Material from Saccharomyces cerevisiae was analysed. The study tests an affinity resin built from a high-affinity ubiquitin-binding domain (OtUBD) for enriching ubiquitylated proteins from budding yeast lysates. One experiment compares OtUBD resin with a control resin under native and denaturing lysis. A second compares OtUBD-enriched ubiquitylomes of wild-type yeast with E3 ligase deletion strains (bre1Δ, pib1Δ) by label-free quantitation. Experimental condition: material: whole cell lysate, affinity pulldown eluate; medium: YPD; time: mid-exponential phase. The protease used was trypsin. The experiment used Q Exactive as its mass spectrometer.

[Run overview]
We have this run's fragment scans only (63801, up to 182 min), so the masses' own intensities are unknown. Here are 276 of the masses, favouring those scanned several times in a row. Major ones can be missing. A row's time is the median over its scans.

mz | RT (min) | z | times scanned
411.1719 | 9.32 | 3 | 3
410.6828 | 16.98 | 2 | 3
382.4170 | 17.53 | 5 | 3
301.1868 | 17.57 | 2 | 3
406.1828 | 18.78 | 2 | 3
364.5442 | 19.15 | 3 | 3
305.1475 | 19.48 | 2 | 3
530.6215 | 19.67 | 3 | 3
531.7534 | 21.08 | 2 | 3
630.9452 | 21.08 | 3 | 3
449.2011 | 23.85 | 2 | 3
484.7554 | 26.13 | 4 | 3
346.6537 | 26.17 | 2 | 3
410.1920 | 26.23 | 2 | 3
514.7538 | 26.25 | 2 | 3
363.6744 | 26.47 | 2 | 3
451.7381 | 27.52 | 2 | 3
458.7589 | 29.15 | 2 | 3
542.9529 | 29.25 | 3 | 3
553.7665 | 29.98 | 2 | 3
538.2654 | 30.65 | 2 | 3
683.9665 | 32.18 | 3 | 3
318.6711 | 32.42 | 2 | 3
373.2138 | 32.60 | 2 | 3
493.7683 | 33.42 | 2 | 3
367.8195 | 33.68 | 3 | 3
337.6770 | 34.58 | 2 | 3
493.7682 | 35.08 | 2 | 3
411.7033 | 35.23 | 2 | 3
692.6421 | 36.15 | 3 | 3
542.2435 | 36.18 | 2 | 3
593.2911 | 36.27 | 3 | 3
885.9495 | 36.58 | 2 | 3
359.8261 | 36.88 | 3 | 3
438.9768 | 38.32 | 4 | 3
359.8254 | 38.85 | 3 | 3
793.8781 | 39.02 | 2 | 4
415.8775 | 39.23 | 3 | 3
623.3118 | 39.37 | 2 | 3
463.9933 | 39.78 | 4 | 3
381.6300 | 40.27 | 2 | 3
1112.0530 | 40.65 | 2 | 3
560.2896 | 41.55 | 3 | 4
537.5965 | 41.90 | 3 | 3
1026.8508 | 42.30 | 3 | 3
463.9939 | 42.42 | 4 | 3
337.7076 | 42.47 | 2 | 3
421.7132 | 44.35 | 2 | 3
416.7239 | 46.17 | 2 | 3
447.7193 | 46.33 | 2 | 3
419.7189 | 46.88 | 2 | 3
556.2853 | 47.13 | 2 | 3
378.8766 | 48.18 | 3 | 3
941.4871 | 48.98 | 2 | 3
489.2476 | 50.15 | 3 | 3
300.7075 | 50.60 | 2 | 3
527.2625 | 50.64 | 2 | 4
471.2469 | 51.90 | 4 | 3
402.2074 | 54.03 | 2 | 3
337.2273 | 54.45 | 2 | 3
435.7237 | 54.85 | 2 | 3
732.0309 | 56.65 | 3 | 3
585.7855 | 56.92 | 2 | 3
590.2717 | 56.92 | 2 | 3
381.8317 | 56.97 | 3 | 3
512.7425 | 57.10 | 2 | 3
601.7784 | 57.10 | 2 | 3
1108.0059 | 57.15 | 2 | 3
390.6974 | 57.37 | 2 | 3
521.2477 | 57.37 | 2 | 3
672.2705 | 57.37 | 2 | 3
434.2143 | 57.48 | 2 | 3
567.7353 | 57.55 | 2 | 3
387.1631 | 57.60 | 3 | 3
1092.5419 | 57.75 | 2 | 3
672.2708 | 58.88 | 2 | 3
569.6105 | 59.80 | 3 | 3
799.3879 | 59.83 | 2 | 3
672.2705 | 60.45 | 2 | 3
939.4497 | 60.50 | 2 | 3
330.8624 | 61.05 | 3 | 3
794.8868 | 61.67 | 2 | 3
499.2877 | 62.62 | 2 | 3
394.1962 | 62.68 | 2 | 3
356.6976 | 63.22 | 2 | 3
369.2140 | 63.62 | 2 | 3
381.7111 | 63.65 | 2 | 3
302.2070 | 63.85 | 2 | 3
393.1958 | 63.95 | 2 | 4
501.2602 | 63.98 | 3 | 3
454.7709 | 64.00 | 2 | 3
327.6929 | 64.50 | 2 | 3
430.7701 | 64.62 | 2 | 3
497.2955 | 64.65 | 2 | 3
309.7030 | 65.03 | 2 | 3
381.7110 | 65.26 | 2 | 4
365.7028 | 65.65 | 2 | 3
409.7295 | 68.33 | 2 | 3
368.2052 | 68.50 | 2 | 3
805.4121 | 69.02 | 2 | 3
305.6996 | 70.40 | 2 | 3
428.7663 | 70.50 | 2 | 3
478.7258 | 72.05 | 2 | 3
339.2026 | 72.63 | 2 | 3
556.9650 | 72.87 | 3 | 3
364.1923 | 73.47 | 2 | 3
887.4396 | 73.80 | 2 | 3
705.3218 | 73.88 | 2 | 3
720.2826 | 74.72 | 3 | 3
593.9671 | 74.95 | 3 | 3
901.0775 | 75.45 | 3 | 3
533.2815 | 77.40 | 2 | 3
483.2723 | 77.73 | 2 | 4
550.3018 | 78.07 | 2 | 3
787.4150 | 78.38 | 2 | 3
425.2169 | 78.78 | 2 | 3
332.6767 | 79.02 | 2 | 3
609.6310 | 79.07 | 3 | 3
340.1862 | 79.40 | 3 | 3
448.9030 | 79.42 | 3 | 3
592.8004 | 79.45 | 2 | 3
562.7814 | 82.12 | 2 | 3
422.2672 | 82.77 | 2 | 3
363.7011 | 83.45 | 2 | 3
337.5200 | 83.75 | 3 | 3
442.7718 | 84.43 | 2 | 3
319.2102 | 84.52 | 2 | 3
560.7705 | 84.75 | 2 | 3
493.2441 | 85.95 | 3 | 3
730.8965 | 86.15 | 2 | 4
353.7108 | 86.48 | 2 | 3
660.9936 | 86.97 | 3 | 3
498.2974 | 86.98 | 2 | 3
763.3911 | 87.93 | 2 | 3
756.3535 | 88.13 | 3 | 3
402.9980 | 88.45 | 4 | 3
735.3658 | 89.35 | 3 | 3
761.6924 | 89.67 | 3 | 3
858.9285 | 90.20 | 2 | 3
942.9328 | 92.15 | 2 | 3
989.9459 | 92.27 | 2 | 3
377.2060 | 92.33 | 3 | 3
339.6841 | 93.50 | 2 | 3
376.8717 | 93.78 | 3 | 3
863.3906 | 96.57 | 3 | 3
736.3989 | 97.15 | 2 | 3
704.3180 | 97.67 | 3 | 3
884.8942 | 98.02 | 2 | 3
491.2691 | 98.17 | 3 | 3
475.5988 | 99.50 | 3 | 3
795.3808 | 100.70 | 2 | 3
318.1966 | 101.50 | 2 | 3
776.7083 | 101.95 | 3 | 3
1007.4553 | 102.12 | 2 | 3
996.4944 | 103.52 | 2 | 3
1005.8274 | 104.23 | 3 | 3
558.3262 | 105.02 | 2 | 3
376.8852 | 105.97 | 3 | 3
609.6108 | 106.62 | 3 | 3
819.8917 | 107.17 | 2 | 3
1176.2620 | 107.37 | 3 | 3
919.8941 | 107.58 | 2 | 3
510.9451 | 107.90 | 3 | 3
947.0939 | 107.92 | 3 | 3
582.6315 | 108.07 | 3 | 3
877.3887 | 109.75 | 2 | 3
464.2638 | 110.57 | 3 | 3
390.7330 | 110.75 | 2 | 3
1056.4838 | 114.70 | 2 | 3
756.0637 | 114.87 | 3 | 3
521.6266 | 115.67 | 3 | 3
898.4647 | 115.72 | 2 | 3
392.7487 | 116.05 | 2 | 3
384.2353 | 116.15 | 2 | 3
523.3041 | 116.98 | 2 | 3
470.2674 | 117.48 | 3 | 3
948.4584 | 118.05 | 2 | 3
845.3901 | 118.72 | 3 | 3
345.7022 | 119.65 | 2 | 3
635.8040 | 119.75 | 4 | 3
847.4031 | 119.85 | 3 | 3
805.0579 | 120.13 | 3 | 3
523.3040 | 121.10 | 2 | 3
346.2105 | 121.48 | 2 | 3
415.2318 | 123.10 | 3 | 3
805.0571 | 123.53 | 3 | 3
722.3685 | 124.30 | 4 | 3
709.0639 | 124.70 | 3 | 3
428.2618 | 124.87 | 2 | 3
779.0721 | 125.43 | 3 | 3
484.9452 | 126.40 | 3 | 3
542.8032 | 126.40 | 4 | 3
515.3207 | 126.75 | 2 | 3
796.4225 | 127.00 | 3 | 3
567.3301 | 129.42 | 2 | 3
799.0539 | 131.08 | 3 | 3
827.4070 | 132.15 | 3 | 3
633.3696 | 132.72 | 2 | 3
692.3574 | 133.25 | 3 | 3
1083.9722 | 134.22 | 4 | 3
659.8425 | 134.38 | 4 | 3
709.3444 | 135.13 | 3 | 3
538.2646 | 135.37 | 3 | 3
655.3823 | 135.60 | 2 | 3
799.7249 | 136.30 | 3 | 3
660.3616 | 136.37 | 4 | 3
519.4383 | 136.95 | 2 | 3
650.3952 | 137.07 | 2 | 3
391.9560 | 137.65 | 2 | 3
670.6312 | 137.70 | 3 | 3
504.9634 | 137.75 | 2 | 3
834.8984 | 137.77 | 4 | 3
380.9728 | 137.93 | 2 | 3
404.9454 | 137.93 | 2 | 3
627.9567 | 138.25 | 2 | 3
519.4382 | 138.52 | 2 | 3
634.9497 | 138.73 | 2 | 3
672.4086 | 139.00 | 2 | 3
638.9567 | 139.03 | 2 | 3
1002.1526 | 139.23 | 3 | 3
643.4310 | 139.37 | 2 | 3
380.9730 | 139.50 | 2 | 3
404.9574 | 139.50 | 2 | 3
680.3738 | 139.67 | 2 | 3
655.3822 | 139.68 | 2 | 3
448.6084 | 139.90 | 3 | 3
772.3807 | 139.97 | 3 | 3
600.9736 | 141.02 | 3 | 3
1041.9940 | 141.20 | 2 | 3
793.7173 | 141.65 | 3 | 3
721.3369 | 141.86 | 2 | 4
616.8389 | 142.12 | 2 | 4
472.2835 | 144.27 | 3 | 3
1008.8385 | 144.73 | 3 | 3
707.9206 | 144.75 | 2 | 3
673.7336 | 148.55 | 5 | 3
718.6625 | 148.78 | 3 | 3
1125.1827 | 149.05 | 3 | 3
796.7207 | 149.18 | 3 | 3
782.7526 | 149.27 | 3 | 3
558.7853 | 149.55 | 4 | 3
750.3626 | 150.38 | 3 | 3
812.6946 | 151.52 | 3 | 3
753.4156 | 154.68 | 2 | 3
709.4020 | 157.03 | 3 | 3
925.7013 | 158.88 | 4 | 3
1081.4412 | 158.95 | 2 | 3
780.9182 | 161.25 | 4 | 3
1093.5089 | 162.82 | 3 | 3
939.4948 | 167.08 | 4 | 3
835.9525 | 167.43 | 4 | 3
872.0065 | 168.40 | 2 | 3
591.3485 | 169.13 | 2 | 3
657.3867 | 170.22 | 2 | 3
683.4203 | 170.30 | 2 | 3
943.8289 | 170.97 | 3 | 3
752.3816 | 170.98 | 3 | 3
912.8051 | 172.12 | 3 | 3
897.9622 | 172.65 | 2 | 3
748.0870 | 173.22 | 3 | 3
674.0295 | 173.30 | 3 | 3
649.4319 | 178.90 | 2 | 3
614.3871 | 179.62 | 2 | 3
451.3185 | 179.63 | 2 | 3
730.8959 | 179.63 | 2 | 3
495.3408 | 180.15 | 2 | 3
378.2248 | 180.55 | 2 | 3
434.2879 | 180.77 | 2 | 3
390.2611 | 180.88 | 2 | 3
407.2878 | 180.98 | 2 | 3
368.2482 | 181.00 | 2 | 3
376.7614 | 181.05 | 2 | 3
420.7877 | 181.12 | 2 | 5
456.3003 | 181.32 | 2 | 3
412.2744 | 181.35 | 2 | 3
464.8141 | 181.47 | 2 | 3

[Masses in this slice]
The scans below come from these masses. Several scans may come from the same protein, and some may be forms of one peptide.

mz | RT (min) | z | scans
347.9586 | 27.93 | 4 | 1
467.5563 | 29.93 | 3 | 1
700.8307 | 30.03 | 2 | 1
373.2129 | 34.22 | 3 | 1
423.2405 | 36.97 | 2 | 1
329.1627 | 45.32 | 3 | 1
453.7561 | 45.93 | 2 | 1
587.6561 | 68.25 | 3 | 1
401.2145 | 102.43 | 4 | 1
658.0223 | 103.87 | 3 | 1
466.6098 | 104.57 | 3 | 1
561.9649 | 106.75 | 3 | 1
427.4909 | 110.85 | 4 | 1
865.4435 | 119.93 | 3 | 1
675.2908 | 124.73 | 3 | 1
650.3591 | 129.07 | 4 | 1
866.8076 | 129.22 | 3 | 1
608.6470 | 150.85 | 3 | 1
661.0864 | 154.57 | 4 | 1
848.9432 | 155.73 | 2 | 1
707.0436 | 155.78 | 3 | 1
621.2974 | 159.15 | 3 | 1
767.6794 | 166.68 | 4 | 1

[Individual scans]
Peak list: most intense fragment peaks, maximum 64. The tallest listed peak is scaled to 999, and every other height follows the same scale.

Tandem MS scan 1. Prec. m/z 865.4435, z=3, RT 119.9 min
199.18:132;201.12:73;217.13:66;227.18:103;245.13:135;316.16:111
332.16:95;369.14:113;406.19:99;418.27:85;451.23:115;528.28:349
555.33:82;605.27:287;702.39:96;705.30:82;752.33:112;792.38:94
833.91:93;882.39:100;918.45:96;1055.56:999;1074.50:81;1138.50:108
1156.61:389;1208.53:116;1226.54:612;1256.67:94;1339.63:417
Leading candidate: (pyro)-QEQVHFTNTTGIVTPQQFHGLTK [fairly high, 90%]
From: COPII coat assembly protein SEC16 (SEC16, P48415)
Explained peaks: y4-17^2 201.12, b3 369.14, y4 418.27, y9^2 528.28, y5 555.33, b5 605.27, y6 702.39, b6 752.33, y9 1055.56, y10 1156.61, b11-18 1208.53, b11 1226.54, b12 1339.63

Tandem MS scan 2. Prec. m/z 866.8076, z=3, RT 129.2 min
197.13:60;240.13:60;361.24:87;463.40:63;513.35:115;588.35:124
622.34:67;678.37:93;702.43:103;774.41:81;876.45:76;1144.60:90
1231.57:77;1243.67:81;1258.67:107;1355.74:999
Leading candidate: KQAFLADQNKVPENEAILLDTLK [fairly high, 90%]
From: Saccharolysin (PRD1, P25375)
Explained peaks: internal-VP 197.13, b2-17 240.13, y3 361.24, b5 588.35, b11^2 622.34, y12^2 678.37, y6 702.43, b7 774.41, b10 1144.60, b11 1243.67, y11 1258.67, y12 1355.74

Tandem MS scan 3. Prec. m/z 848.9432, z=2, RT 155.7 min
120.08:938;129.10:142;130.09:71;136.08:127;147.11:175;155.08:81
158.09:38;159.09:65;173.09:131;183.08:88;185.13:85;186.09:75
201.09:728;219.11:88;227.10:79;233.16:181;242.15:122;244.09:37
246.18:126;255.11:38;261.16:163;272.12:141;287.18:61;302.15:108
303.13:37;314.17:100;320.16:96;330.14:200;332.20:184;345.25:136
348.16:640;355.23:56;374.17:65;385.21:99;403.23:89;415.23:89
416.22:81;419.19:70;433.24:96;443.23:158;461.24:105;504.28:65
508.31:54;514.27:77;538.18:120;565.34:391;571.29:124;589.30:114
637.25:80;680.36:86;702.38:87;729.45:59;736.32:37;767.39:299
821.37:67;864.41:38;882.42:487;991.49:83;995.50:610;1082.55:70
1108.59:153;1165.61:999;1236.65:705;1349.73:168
Leading candidate: EAFLAGLIDSDGYVVK [high, 99%]
From: Homothallic switching endonuclease (HO, P09932)
Explained peaks: immonium F 120.08, y1-18 129.10, y1-17 130.09, immonium Y 136.08, y1 147.11, a2 173.09, b2-18 183.08, internal-LA 185.13, b2 201.09, internal-AF 219.11, internal-FL-28 233.16, internal-LAG 242.15, y2 246.18, internal-FL 261.16, a3 320.16, b3-18 330.14, internal-AFL 332.20, y3 345.25, b3 348.16, internal-LAGL 355.23, internal-AFLA 403.23, a4 433.24, b4-18 443.23, b4 461.24, y4 508.31, b5-18 514.27, y5 565.34, b6-18 571.29, b6 589.30, y6 680.36, b7 702.38, y7 767.39, y8-18 864.41, y8 882.42, y9 995.50, y10 1108.59, y11 1165.61, y12 1236.65, y13 1349.73

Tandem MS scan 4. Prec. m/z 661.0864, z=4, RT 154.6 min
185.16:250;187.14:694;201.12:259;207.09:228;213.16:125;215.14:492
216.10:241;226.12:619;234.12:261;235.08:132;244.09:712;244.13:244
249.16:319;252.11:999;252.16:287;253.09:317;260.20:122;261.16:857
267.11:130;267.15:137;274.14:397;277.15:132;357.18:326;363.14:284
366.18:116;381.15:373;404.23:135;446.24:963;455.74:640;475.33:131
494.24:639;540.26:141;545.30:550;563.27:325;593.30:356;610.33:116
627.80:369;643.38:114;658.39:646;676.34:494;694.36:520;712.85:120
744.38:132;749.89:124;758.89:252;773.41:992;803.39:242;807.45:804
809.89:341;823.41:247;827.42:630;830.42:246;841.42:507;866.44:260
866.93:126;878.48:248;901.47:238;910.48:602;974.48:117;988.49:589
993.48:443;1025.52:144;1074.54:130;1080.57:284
Leading candidate: HNEIVTFFHELGHGIHDLVGQNK [high, 99%]
From: Saccharolysin (PRD1, P25375)
Explained peaks: internal-IV-28 185.16, internal-VT 201.12, internal-IV 213.16, internal-NE-28 216.10, b2-17 235.08, internal-NE 244.09, y2-17 244.13, b2 252.11, internal-HD 253.09, y2 261.16, internal-HE 267.11, internal-NEI 357.18, b3-18 363.14, internal-IHD 366.18, b3 381.15, y4 446.24, y8^2 455.74, b4 494.24, b14^3 540.26, y5 545.30, b9^2 563.27, b5 593.30, b10^2 627.80, y6 658.39, b6-18 676.34, b6 694.36, b12^2 712.85, y14-18^2 749.89, y14^2 758.89, y7 773.41, b14^2 809.89, b7-18 823.41, y15^2 827.42, b7 841.42, b15^2 866.44, y8 910.48, b8 988.49, y19^2 1074.54, y10 1080.57

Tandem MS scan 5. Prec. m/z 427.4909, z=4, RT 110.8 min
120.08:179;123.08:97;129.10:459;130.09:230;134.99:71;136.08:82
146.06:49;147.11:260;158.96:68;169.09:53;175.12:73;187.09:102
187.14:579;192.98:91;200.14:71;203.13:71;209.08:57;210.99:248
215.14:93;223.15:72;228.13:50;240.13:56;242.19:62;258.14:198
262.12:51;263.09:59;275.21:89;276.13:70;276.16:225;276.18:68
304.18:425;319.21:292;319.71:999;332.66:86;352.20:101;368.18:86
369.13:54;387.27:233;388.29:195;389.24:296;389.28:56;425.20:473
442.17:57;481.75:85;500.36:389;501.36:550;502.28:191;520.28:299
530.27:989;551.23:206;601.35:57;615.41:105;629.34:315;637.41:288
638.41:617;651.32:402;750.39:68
Leading candidate: HEFHIANLENILKK with an M+1 precursor [high, 99%]
From: General negative regulator of transcription subunit 5 (NOT5, Q12514)
Explained peaks: immonium F 120.08, y1-18 129.10, y1-17 130.09, y1 147.11, y2 275.21, b4^2 276.13, b5^2 332.66, b6^2 368.18, b7^2 425.20, b8^2 481.75, b4 551.23, y5 615.41, b11-17^2 651.32

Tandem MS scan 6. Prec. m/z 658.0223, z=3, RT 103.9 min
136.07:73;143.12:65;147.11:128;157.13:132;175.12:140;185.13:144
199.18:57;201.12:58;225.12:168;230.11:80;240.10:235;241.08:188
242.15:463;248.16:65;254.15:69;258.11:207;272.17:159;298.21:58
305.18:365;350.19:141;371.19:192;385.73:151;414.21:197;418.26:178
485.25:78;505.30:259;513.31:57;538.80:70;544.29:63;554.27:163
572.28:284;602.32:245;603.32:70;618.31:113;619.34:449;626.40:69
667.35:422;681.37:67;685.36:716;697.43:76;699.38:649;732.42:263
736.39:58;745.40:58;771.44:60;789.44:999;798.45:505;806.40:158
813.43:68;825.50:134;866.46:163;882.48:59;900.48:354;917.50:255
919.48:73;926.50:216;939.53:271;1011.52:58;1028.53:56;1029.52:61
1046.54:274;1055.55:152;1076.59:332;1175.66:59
Leading candidate: IYHASLLQEQGLNSLGTK [high, 99%]
From: COPII coat assembly protein SEC16 (SEC16, P48415)
Explained peaks: immonium Y 136.07, y1 147.11, y4-17^2 201.12, internal-QE-28 230.11, internal-QE-18 240.10, internal-LQ 242.15, y2 248.16, internal-QE 258.11, y3 305.18, internal-LQE 371.19, b3 414.21, y4 418.26, b4 485.25, y5 505.30, a5 544.29, b5-18 554.27, b5 572.28, y6 619.34, b6-18 667.35, b6 685.36, y7 732.42, y8 789.44, b7 798.45, y9-17 900.48, y9 917.50, b8 926.50, y10-18 1028.53, y10-17 1029.52, y10 1046.54, b9 1055.55

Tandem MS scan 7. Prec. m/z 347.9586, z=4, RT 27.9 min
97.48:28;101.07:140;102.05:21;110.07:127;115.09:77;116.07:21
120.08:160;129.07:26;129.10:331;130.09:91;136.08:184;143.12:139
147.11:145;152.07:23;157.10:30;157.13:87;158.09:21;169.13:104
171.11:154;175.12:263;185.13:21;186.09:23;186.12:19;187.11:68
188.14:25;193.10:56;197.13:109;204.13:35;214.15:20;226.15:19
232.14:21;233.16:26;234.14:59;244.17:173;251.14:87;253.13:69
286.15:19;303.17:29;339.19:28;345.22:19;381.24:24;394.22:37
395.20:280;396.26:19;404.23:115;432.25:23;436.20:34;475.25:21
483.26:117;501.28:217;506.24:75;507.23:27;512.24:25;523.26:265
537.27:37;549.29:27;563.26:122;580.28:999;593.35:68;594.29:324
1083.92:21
Leading candidate: KGHAKPVAVPTQR [high, 99%]
From: COPII coat assembly protein SEC16 (SEC16, P48415)
Explained peaks: immonium Q 101.07, immonium H 110.07, y1-17 158.09, y1 175.12, b2 186.12, y4^2 251.14, y2-17 286.15, y2 303.17, b4 394.22, y3 404.23, y4-18 483.26, y4 501.28, y11-18^2 593.35

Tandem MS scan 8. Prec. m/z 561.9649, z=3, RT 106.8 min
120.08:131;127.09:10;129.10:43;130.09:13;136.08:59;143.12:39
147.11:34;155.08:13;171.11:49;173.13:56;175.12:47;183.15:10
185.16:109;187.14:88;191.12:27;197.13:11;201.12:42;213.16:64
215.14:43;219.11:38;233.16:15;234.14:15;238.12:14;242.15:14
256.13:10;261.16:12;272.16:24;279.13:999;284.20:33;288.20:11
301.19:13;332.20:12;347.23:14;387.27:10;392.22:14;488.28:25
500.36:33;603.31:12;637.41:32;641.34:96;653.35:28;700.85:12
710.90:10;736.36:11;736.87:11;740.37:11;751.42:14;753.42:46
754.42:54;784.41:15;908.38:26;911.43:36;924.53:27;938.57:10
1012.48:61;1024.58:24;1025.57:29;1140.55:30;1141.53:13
Leading candidate: VLAFLQTGNHDEALR [high, 99%]
From: COPII coat assembly protein SEC16 (SEC16, P48415)
Explained peaks: immonium F 120.08, y1 175.12, a2 185.16, b2 213.16, b3 284.20, y2 288.20, internal-LAF 332.20, y4 488.28, y5 603.31, y12^2 700.85, y13^2 736.36, y13^2 iso1 736.87, y6 740.37, y8 911.43, y9 1012.48, y10 1140.55

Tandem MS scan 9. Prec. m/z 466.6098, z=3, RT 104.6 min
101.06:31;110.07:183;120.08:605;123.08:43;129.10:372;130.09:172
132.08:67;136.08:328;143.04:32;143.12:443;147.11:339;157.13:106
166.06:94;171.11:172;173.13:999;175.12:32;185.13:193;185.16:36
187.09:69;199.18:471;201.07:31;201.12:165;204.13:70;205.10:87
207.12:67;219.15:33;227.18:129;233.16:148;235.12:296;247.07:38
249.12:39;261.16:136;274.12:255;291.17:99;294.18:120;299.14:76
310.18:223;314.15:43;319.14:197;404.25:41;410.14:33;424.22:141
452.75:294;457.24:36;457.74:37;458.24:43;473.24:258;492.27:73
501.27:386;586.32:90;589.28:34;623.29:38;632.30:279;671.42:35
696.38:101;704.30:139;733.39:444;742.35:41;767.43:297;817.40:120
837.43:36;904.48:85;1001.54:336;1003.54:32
Leading candidate: VAIIPHASFTTIK [high, 99%]
From: Dolichol kinase (SEC59, P20048)
Explained peaks: immonium H 110.07, immonium F 120.08, y1-18 129.10, y1-17 130.09, a2 143.12, y1 147.11, b2 171.11, y8^2 452.75, y9-18^2 492.27, y9^2 501.27, y6 696.38, y7 767.43, y8 904.48, y9 1001.54

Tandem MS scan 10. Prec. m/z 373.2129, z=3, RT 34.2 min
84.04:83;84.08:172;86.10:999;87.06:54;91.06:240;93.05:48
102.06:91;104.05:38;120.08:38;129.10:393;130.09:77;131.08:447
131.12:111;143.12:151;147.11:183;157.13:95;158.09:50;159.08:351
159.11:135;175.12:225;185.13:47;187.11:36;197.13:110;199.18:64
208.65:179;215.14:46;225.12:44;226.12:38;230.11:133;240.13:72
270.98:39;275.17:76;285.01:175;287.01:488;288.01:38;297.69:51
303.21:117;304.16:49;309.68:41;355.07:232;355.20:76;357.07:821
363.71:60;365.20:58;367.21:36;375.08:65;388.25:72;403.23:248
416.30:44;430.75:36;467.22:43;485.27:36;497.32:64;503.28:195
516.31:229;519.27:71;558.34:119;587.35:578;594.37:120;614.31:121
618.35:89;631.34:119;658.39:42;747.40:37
Leading candidate: EKLESDLKR [high, 98%]
From: General negative regulator of transcription subunit 5 (NOT5, Q12514)
Explained peaks: immonium E-18 84.04, immonium K-17 84.08, immonium L/I 86.10, a1 102.06, y1-17 158.09, y1 175.12, y3^2 208.65, b2-18 240.13, y2 303.21, y5^2 309.68, y6-18^2 365.20, parent-18^3 367.21, y3 416.30, y7^2 430.75, y5 618.35, y6 747.40

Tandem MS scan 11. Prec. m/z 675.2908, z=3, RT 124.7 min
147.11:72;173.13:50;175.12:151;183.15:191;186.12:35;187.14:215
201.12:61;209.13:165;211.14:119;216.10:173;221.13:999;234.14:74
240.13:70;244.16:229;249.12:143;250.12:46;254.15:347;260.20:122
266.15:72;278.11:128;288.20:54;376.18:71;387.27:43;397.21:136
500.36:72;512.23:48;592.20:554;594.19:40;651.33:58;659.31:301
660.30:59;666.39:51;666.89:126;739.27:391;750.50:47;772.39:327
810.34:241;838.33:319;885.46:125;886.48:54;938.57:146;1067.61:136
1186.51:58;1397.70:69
Leading candidate: RC(mmts)GNDFVYNEEDFEKL [fairly high, 90%]
From: General negative regulator of transcription subunit 5 (NOT5, Q12514)
Explained peaks: y2 260.20, a2 278.11, y8^2 512.23, b5 592.20, y5 651.33, b6 739.27, a7 810.34, b7 838.33, y9 1186.51

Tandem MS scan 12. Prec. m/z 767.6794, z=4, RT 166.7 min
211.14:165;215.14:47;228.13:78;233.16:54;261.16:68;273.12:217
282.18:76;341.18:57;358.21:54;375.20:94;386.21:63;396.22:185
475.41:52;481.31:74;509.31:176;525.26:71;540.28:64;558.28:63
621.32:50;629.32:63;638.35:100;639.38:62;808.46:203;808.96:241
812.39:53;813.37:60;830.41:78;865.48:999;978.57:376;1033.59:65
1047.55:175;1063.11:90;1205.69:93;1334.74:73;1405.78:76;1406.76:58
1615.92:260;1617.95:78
Leading candidate: ASNITAANSLPLANLPLAENILPEIITHR with an M+1 precursor [fairly high, 85%]
From: COPII coat assembly protein SEC16 (SEC16, P48415)
Explained peaks: internal-LP 211.14, internal-IT 215.14, internal-NI 228.13, b3 273.12, internal-PLA 282.18, b4 386.21, internal-PLAN 396.22, internal-PLANL 509.31, internal-PLAEN 525.26, b6-18 540.28, b6 558.28, b7 629.32, internal-PLAENI 638.35, y5 639.38, y14^2 808.46, y14^2 iso1 808.96, b9-18 812.39, b9-17 813.37, b9 830.41, y7 865.48, y8 978.57, y10 1205.69, y11 1334.74, y12 1405.78, y14 1615.92

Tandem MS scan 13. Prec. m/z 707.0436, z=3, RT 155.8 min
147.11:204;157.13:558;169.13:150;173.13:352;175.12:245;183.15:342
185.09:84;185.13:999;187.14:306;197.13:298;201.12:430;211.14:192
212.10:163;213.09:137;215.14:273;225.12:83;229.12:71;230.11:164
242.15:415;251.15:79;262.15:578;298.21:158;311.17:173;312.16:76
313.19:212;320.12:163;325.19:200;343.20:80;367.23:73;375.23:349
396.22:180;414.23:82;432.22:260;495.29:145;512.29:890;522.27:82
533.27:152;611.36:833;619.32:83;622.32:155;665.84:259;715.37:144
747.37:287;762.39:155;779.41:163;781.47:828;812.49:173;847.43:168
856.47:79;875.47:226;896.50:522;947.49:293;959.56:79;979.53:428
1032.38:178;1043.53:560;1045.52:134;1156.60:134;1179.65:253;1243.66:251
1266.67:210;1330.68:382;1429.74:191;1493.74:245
Leading candidate: IAIQTVYSSIM(ox)DGIVHISR [high, 99%]
From: Homothallic switching endonuclease (HO, P09932)
Explained peaks: a2 157.13, internal-TV-28 173.13, y1 175.12, b2 185.13, internal-TV 201.12, internal-QT-18 212.10, internal-QT 230.11, internal-IQ 242.15, internal-HI 251.15, y2 262.15, b3 298.21, internal-AIQ 313.19, internal-IQT-18 325.19, internal-IQT 343.20, y3 375.23, internal-AIQT 414.23, y4 512.29, y9^2 522.27, y5 611.36, y11^2 622.32, y12^2 665.84, y13-64^2 715.37, y13^2 747.37, y7 781.47, y15^2 847.43, y8 896.50, y9-64 979.53, y9 1043.53, y11-64 1179.65, y12-64 1266.67, y12 1330.68, y13-64 1429.74, y13 1493.74

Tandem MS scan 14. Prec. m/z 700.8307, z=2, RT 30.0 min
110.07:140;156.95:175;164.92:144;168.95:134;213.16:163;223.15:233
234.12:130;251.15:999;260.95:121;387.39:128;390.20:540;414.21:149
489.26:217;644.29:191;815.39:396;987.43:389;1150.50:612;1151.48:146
Leading candidate: LHYGDGPDENRK [fairly high, 90%]
From: Homothallic switching endonuclease (HO, P09932)
Explained peaks: immonium H 110.07, a2 223.15, b2 251.15, b3 414.21, y11^2 644.29, y7 815.39, y9 987.43, y10 1150.50

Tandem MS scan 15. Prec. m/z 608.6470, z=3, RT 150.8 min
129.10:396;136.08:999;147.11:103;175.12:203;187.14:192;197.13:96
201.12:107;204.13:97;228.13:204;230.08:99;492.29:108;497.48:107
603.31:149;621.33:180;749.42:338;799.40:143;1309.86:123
Leading candidate: GGLYDINDNLKEFLGR [fairly high, 90%]
From: Saccharolysin (PRD1, P25375)
Explained peaks: immonium Y 136.08, y1 175.12, b3 228.13, internal-ND 230.08, y4 492.29, y10^2 603.31, y5 621.33, y6 749.42

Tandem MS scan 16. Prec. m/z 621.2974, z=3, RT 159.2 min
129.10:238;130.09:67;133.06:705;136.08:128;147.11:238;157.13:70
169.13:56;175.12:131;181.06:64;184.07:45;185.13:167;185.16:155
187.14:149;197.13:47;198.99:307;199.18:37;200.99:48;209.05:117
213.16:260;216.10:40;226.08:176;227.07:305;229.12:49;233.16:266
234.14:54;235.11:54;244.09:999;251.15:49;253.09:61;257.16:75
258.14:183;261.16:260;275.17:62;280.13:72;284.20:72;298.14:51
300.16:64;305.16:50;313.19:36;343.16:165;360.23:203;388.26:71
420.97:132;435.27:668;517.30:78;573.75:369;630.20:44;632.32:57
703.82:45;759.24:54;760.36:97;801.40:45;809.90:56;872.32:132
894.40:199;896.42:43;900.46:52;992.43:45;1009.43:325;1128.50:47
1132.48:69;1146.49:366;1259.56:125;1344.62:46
Leading candidate: DQVLFIHDC(mmts)LDELQK [high, 99%]
From: General negative regulator of transcription subunit 5 (NOT5, Q12514)
Explained peaks: y1-18 129.10, y1-17 130.09, y1 147.11, internal-VL-28 185.16, internal-VL 213.16, a2 216.10, b2-18 226.08, b2-17 227.07, internal-LD 229.12, internal-LF-28 233.16, b2 244.09, internal-IH 251.15, internal-HD 253.09, y2-18 257.16, y2-17 258.14, internal-LF 261.16, y2 275.17, b3 343.16, internal-VLF 360.23, y3 388.26, y4 517.30, y9^2 573.75, y5 632.32, y11^2 703.82, y12^2 760.36, y13^2 809.90, y7 894.40, y8 1009.43, y9 1146.49, y10 1259.56

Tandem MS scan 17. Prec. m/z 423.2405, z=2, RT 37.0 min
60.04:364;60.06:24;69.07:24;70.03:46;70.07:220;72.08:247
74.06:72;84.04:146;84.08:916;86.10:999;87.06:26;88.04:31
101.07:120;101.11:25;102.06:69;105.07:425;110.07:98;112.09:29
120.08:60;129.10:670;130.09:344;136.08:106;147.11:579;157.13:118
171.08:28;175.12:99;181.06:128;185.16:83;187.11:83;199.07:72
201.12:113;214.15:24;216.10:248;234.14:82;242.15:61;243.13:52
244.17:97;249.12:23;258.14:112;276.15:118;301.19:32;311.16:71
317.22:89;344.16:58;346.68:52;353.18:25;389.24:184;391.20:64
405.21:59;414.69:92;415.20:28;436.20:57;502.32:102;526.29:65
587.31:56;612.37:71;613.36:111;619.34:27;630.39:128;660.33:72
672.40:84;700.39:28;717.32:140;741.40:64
Leading candidate: SQQILEK [high, 99%]
From: COPII coat assembly protein SEC16 (SEC16, P48415)
Explained peaks: a1 60.04, immonium E-18 84.04, immonium K-17 84.08, immonium L/I 86.10, immonium Q 101.07, immonium K 101.11, immonium E 102.06, y1-18 129.10, y1-17 130.09, y1 147.11, b2-17 199.07, b2 216.10, y2-18 258.14, y2 276.15, b3 344.16, y3 389.24, y4 502.32, y5-18 612.37, y5-17 613.36, y5 630.39, y6-17 741.40

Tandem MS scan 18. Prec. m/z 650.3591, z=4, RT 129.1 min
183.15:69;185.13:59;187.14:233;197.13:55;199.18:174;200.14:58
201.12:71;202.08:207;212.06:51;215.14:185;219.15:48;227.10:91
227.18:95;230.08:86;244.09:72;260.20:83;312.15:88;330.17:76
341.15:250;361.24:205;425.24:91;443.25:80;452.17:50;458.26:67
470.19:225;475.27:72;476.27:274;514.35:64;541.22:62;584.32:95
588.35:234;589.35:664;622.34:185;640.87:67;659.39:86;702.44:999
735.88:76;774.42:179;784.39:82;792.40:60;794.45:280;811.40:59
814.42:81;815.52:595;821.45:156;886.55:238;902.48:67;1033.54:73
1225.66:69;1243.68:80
The same neutral mass as scan 2, at another charge and at about the same time. The peaks in common include scan 2's b5, b7, b11, b11^2, y3 and y6.
Leading candidate: KQAFLADQNKVPENEAILLDTLK [high, 99%]
From: Saccharolysin (PRD1, P25375)
Explained peaks: internal-LA 185.13, internal-TL-28 187.14, internal-VP 197.13, internal-IL-28 199.18, internal-TL 215.14, internal-PE 227.10, internal-IL 227.18, internal-DQ 244.09, y2 260.20, internal-LDT-18 312.15, internal-LDT 330.17, internal-PEN 341.15, y3 361.24, internal-LLDT 443.25, y4-18 458.26, internal-PENE 470.19, b4 475.27, y4 476.27, b5 588.35, y5 589.35, b11^2 622.34, b6 659.39, y6 702.44, b7 774.42, y7 815.52, y8 886.55, b8 902.48, b11-18 1225.66, b11 1243.68

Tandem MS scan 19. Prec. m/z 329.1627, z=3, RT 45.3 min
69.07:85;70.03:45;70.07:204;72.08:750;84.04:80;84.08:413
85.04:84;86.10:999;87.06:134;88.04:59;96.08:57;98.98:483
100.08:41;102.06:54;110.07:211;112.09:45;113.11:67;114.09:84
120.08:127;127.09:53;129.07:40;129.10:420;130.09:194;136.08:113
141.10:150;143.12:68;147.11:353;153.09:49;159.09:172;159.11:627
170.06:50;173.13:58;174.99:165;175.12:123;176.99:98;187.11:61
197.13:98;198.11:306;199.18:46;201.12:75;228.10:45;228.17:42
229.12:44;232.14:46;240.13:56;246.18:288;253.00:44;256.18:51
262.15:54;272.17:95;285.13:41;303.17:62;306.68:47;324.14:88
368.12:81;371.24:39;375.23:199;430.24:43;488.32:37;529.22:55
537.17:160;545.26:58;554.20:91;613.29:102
Leading candidate: SVWHDDVK [high, 98%]
From: Saccharolysin (PRD1, P25375)
Explained peaks: immonium V 72.08, immonium K-17 84.08, immonium D 88.04, immonium H 110.07, y1-18 129.10, y1-17 130.09, y1 147.11, immonium W 159.09, a2 159.11, b2 187.11, y2-18 228.17, y2 246.18, internal-HDD 368.12, internal-WHDD 554.20, y5 613.29

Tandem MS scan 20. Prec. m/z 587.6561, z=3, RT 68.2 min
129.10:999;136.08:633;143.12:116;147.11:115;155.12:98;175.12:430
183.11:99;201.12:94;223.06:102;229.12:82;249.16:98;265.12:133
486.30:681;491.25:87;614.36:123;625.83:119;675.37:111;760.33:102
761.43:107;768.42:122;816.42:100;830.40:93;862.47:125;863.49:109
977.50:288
Leading candidate: KAEVVEKDTFQPTIR [fairly high, 90%]
From: COPII coat assembly protein SEC16 (SEC16, P48415)
Explained peaks: y1 175.12, b2-17 183.11, y4 486.30, y5 614.36, y6 761.43, y7 862.47, y8 977.50

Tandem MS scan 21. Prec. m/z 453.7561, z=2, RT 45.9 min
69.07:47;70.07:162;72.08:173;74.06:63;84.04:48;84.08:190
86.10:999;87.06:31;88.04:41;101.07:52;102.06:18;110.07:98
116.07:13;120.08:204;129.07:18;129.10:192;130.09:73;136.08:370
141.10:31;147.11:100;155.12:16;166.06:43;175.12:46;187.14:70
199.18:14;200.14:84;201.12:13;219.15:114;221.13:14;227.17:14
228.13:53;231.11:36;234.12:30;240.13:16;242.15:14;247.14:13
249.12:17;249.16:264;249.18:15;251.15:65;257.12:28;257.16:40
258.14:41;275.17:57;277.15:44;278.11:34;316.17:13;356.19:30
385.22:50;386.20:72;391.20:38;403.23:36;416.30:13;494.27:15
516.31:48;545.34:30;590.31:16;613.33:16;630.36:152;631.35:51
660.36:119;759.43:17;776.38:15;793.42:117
Leading candidate: IYNIQQK [high, 99%]
From: Homothallic switching endonuclease (HO, P09932)
Explained peaks: immonium Q-17 84.04, immonium K-17 84.08, immonium L/I 86.10, immonium N 87.06, immonium Q 101.07, y1-18 129.10, y1-17 130.09, immonium Y 136.08, y1 147.11, internal-NI-28 200.14, internal-NI 228.13, internal-IQ 242.15, a2 249.16, internal-QQ 257.12, y2-18 257.16, y2-17 258.14, y2 275.17, b2 277.15, internal-YN 278.11, internal-NIQ 356.19, y3-18 385.22, y3-17 386.20, b3 391.20, y3 403.23, y4 516.31, y5-17 613.33, y5 630.36, y6-17 776.38, y6 793.42

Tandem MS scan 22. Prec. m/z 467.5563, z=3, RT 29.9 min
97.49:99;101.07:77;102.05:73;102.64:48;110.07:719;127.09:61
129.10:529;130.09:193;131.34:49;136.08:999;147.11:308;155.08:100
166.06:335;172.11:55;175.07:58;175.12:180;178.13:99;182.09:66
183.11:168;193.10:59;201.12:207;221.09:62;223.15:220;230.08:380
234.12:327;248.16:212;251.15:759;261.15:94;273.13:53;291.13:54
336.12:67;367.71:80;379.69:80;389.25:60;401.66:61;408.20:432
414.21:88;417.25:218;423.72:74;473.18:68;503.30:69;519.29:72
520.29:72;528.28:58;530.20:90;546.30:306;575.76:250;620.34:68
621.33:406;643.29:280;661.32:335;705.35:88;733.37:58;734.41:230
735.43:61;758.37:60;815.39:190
Same neutral mass as scan 14, at another charge and at about the same time. Shared peaks include scan 14's b2, b3 and y7.
Leading candidate: LHYGDGPDENRK [high, 99%]
From: Homothallic switching endonuclease (HO, P09932)
Explained peaks: immonium E 102.05, immonium H 110.07, internal-GP-28 127.09, y1-18 129.10, y1-17 130.09, immonium Y 136.08, y1 147.11, internal-GP 155.08, internal-YG-28 193.10, internal-YG 221.09, a2 223.15, b2 251.15, internal-YGD 336.12, y6^2 379.69, y7^2 408.20, b3 414.21, y3 417.25, internal-HYGD 473.18, y4-18 528.28, y4 546.30, y10^2 575.76, b6 643.29, y5 661.32, y6 758.37, y7 815.39

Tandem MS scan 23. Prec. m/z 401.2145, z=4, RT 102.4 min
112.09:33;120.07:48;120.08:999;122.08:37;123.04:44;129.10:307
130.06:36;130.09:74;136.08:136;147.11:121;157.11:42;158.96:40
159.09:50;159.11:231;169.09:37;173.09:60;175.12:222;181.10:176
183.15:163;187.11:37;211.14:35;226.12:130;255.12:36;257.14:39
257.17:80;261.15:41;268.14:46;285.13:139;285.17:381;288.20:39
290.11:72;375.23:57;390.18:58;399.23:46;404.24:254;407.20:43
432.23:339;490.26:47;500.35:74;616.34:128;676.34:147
Leading candidate: RQFPIFHWSAANK [high, 99%]
From: COPII coat assembly protein SEC16 (SEC16, P48415)
Explained peaks: immonium R-17 112.09, immonium F 120.08, y1-18 129.10, y1-17 130.09, y1 147.11, immonium W 159.09, internal-PI-28 183.15, internal-PI 211.14, internal-FH-28 257.14, a2 257.17, y2 261.15, b2-17 268.14, internal-FH 285.13, b2 285.17, a3 404.24, y7^2 407.20, b3 432.23, y5 490.26, y6 676.34

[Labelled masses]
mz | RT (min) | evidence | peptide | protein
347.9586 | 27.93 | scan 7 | KGHAKPVAVPTQR | SEC16
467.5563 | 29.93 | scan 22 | LHYGDGPDENRK | HO
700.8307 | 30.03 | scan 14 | LHYGDGPDENRK | HO
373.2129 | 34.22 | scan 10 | EKLESDLKR | NOT5
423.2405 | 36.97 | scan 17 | SQQILEK | SEC16
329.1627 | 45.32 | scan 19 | SVWHDDVK | PRD1
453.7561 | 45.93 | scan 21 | IYNIQQK | HO
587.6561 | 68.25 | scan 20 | KAEVVEKDTFQPTIR | SEC16
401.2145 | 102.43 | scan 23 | RQFPIFHWSAANK | SEC16
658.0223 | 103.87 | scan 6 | IYHASLLQEQGLNSLGTK | SEC16
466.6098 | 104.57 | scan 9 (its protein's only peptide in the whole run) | VAIIPHASFTTIK | SEC59 (rests on one peptide)
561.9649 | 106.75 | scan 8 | VLAFLQTGNHDEALR | SEC16
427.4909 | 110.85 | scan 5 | HEFHIANLENILKK with an M+1 precursor | NOT5
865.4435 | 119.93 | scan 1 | (pyro)-QEQVHFTNTTGIVTPQQFHGLTK | SEC16
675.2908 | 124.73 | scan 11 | RC(mmts)GNDFVYNEEDFEKL | NOT5
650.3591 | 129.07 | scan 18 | KQAFLADQNKVPENEAILLDTLK | PRD1
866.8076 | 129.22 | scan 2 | KQAFLADQNKVPENEAILLDTLK | PRD1
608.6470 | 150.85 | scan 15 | GGLYDINDNLKEFLGR | PRD1
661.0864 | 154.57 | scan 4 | HNEIVTFFHELGHGIHDLVGQNK | PRD1
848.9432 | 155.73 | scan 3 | EAFLAGLIDSDGYVVK | HO
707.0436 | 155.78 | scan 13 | IAIQTVYSSIM(ox)DGIVHISR | HO
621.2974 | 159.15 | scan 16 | DQVLFIHDC(mmts)LDELQK | NOT5
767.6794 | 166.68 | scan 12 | ASNITAANSLPLANLPLAENILPEIITHR with an M+1 precursor | SEC16

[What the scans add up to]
- Scans 1, 6, 7, 8, 12, 17, 20 and 23: 8 peptides of COPII coat assembly protein SEC16 (SEC16, P48415). These scans cover residues 568-590, 645-657, 938-966, 991-1003, 1136-1150, 1339-1356, 1550-1556 and 1944-1958 of its 2195 residues.
- Scans 2, 4, 15, 18 and 19: 4 peptides of Saccharolysin (PRD1, P25375). These scans cover residues 261-283, 413-420, 493-515 and 682-697 of its 712 residues.
- Scans 3, 13, 14, 21 and 22: 4 peptides of Homothallic switching endonuclease (HO, P09932). These scans cover residues 47-53, 270-281, 323-338 and 348-366 of its 586 residues.
- Scans 5, 10, 11 and 16: 4 peptides of General negative regulator of transcription subunit 5 (NOT5, Q12514). These scans cover residues 43-51, 126-140, 157-170 and 545-560 of its 560 residues.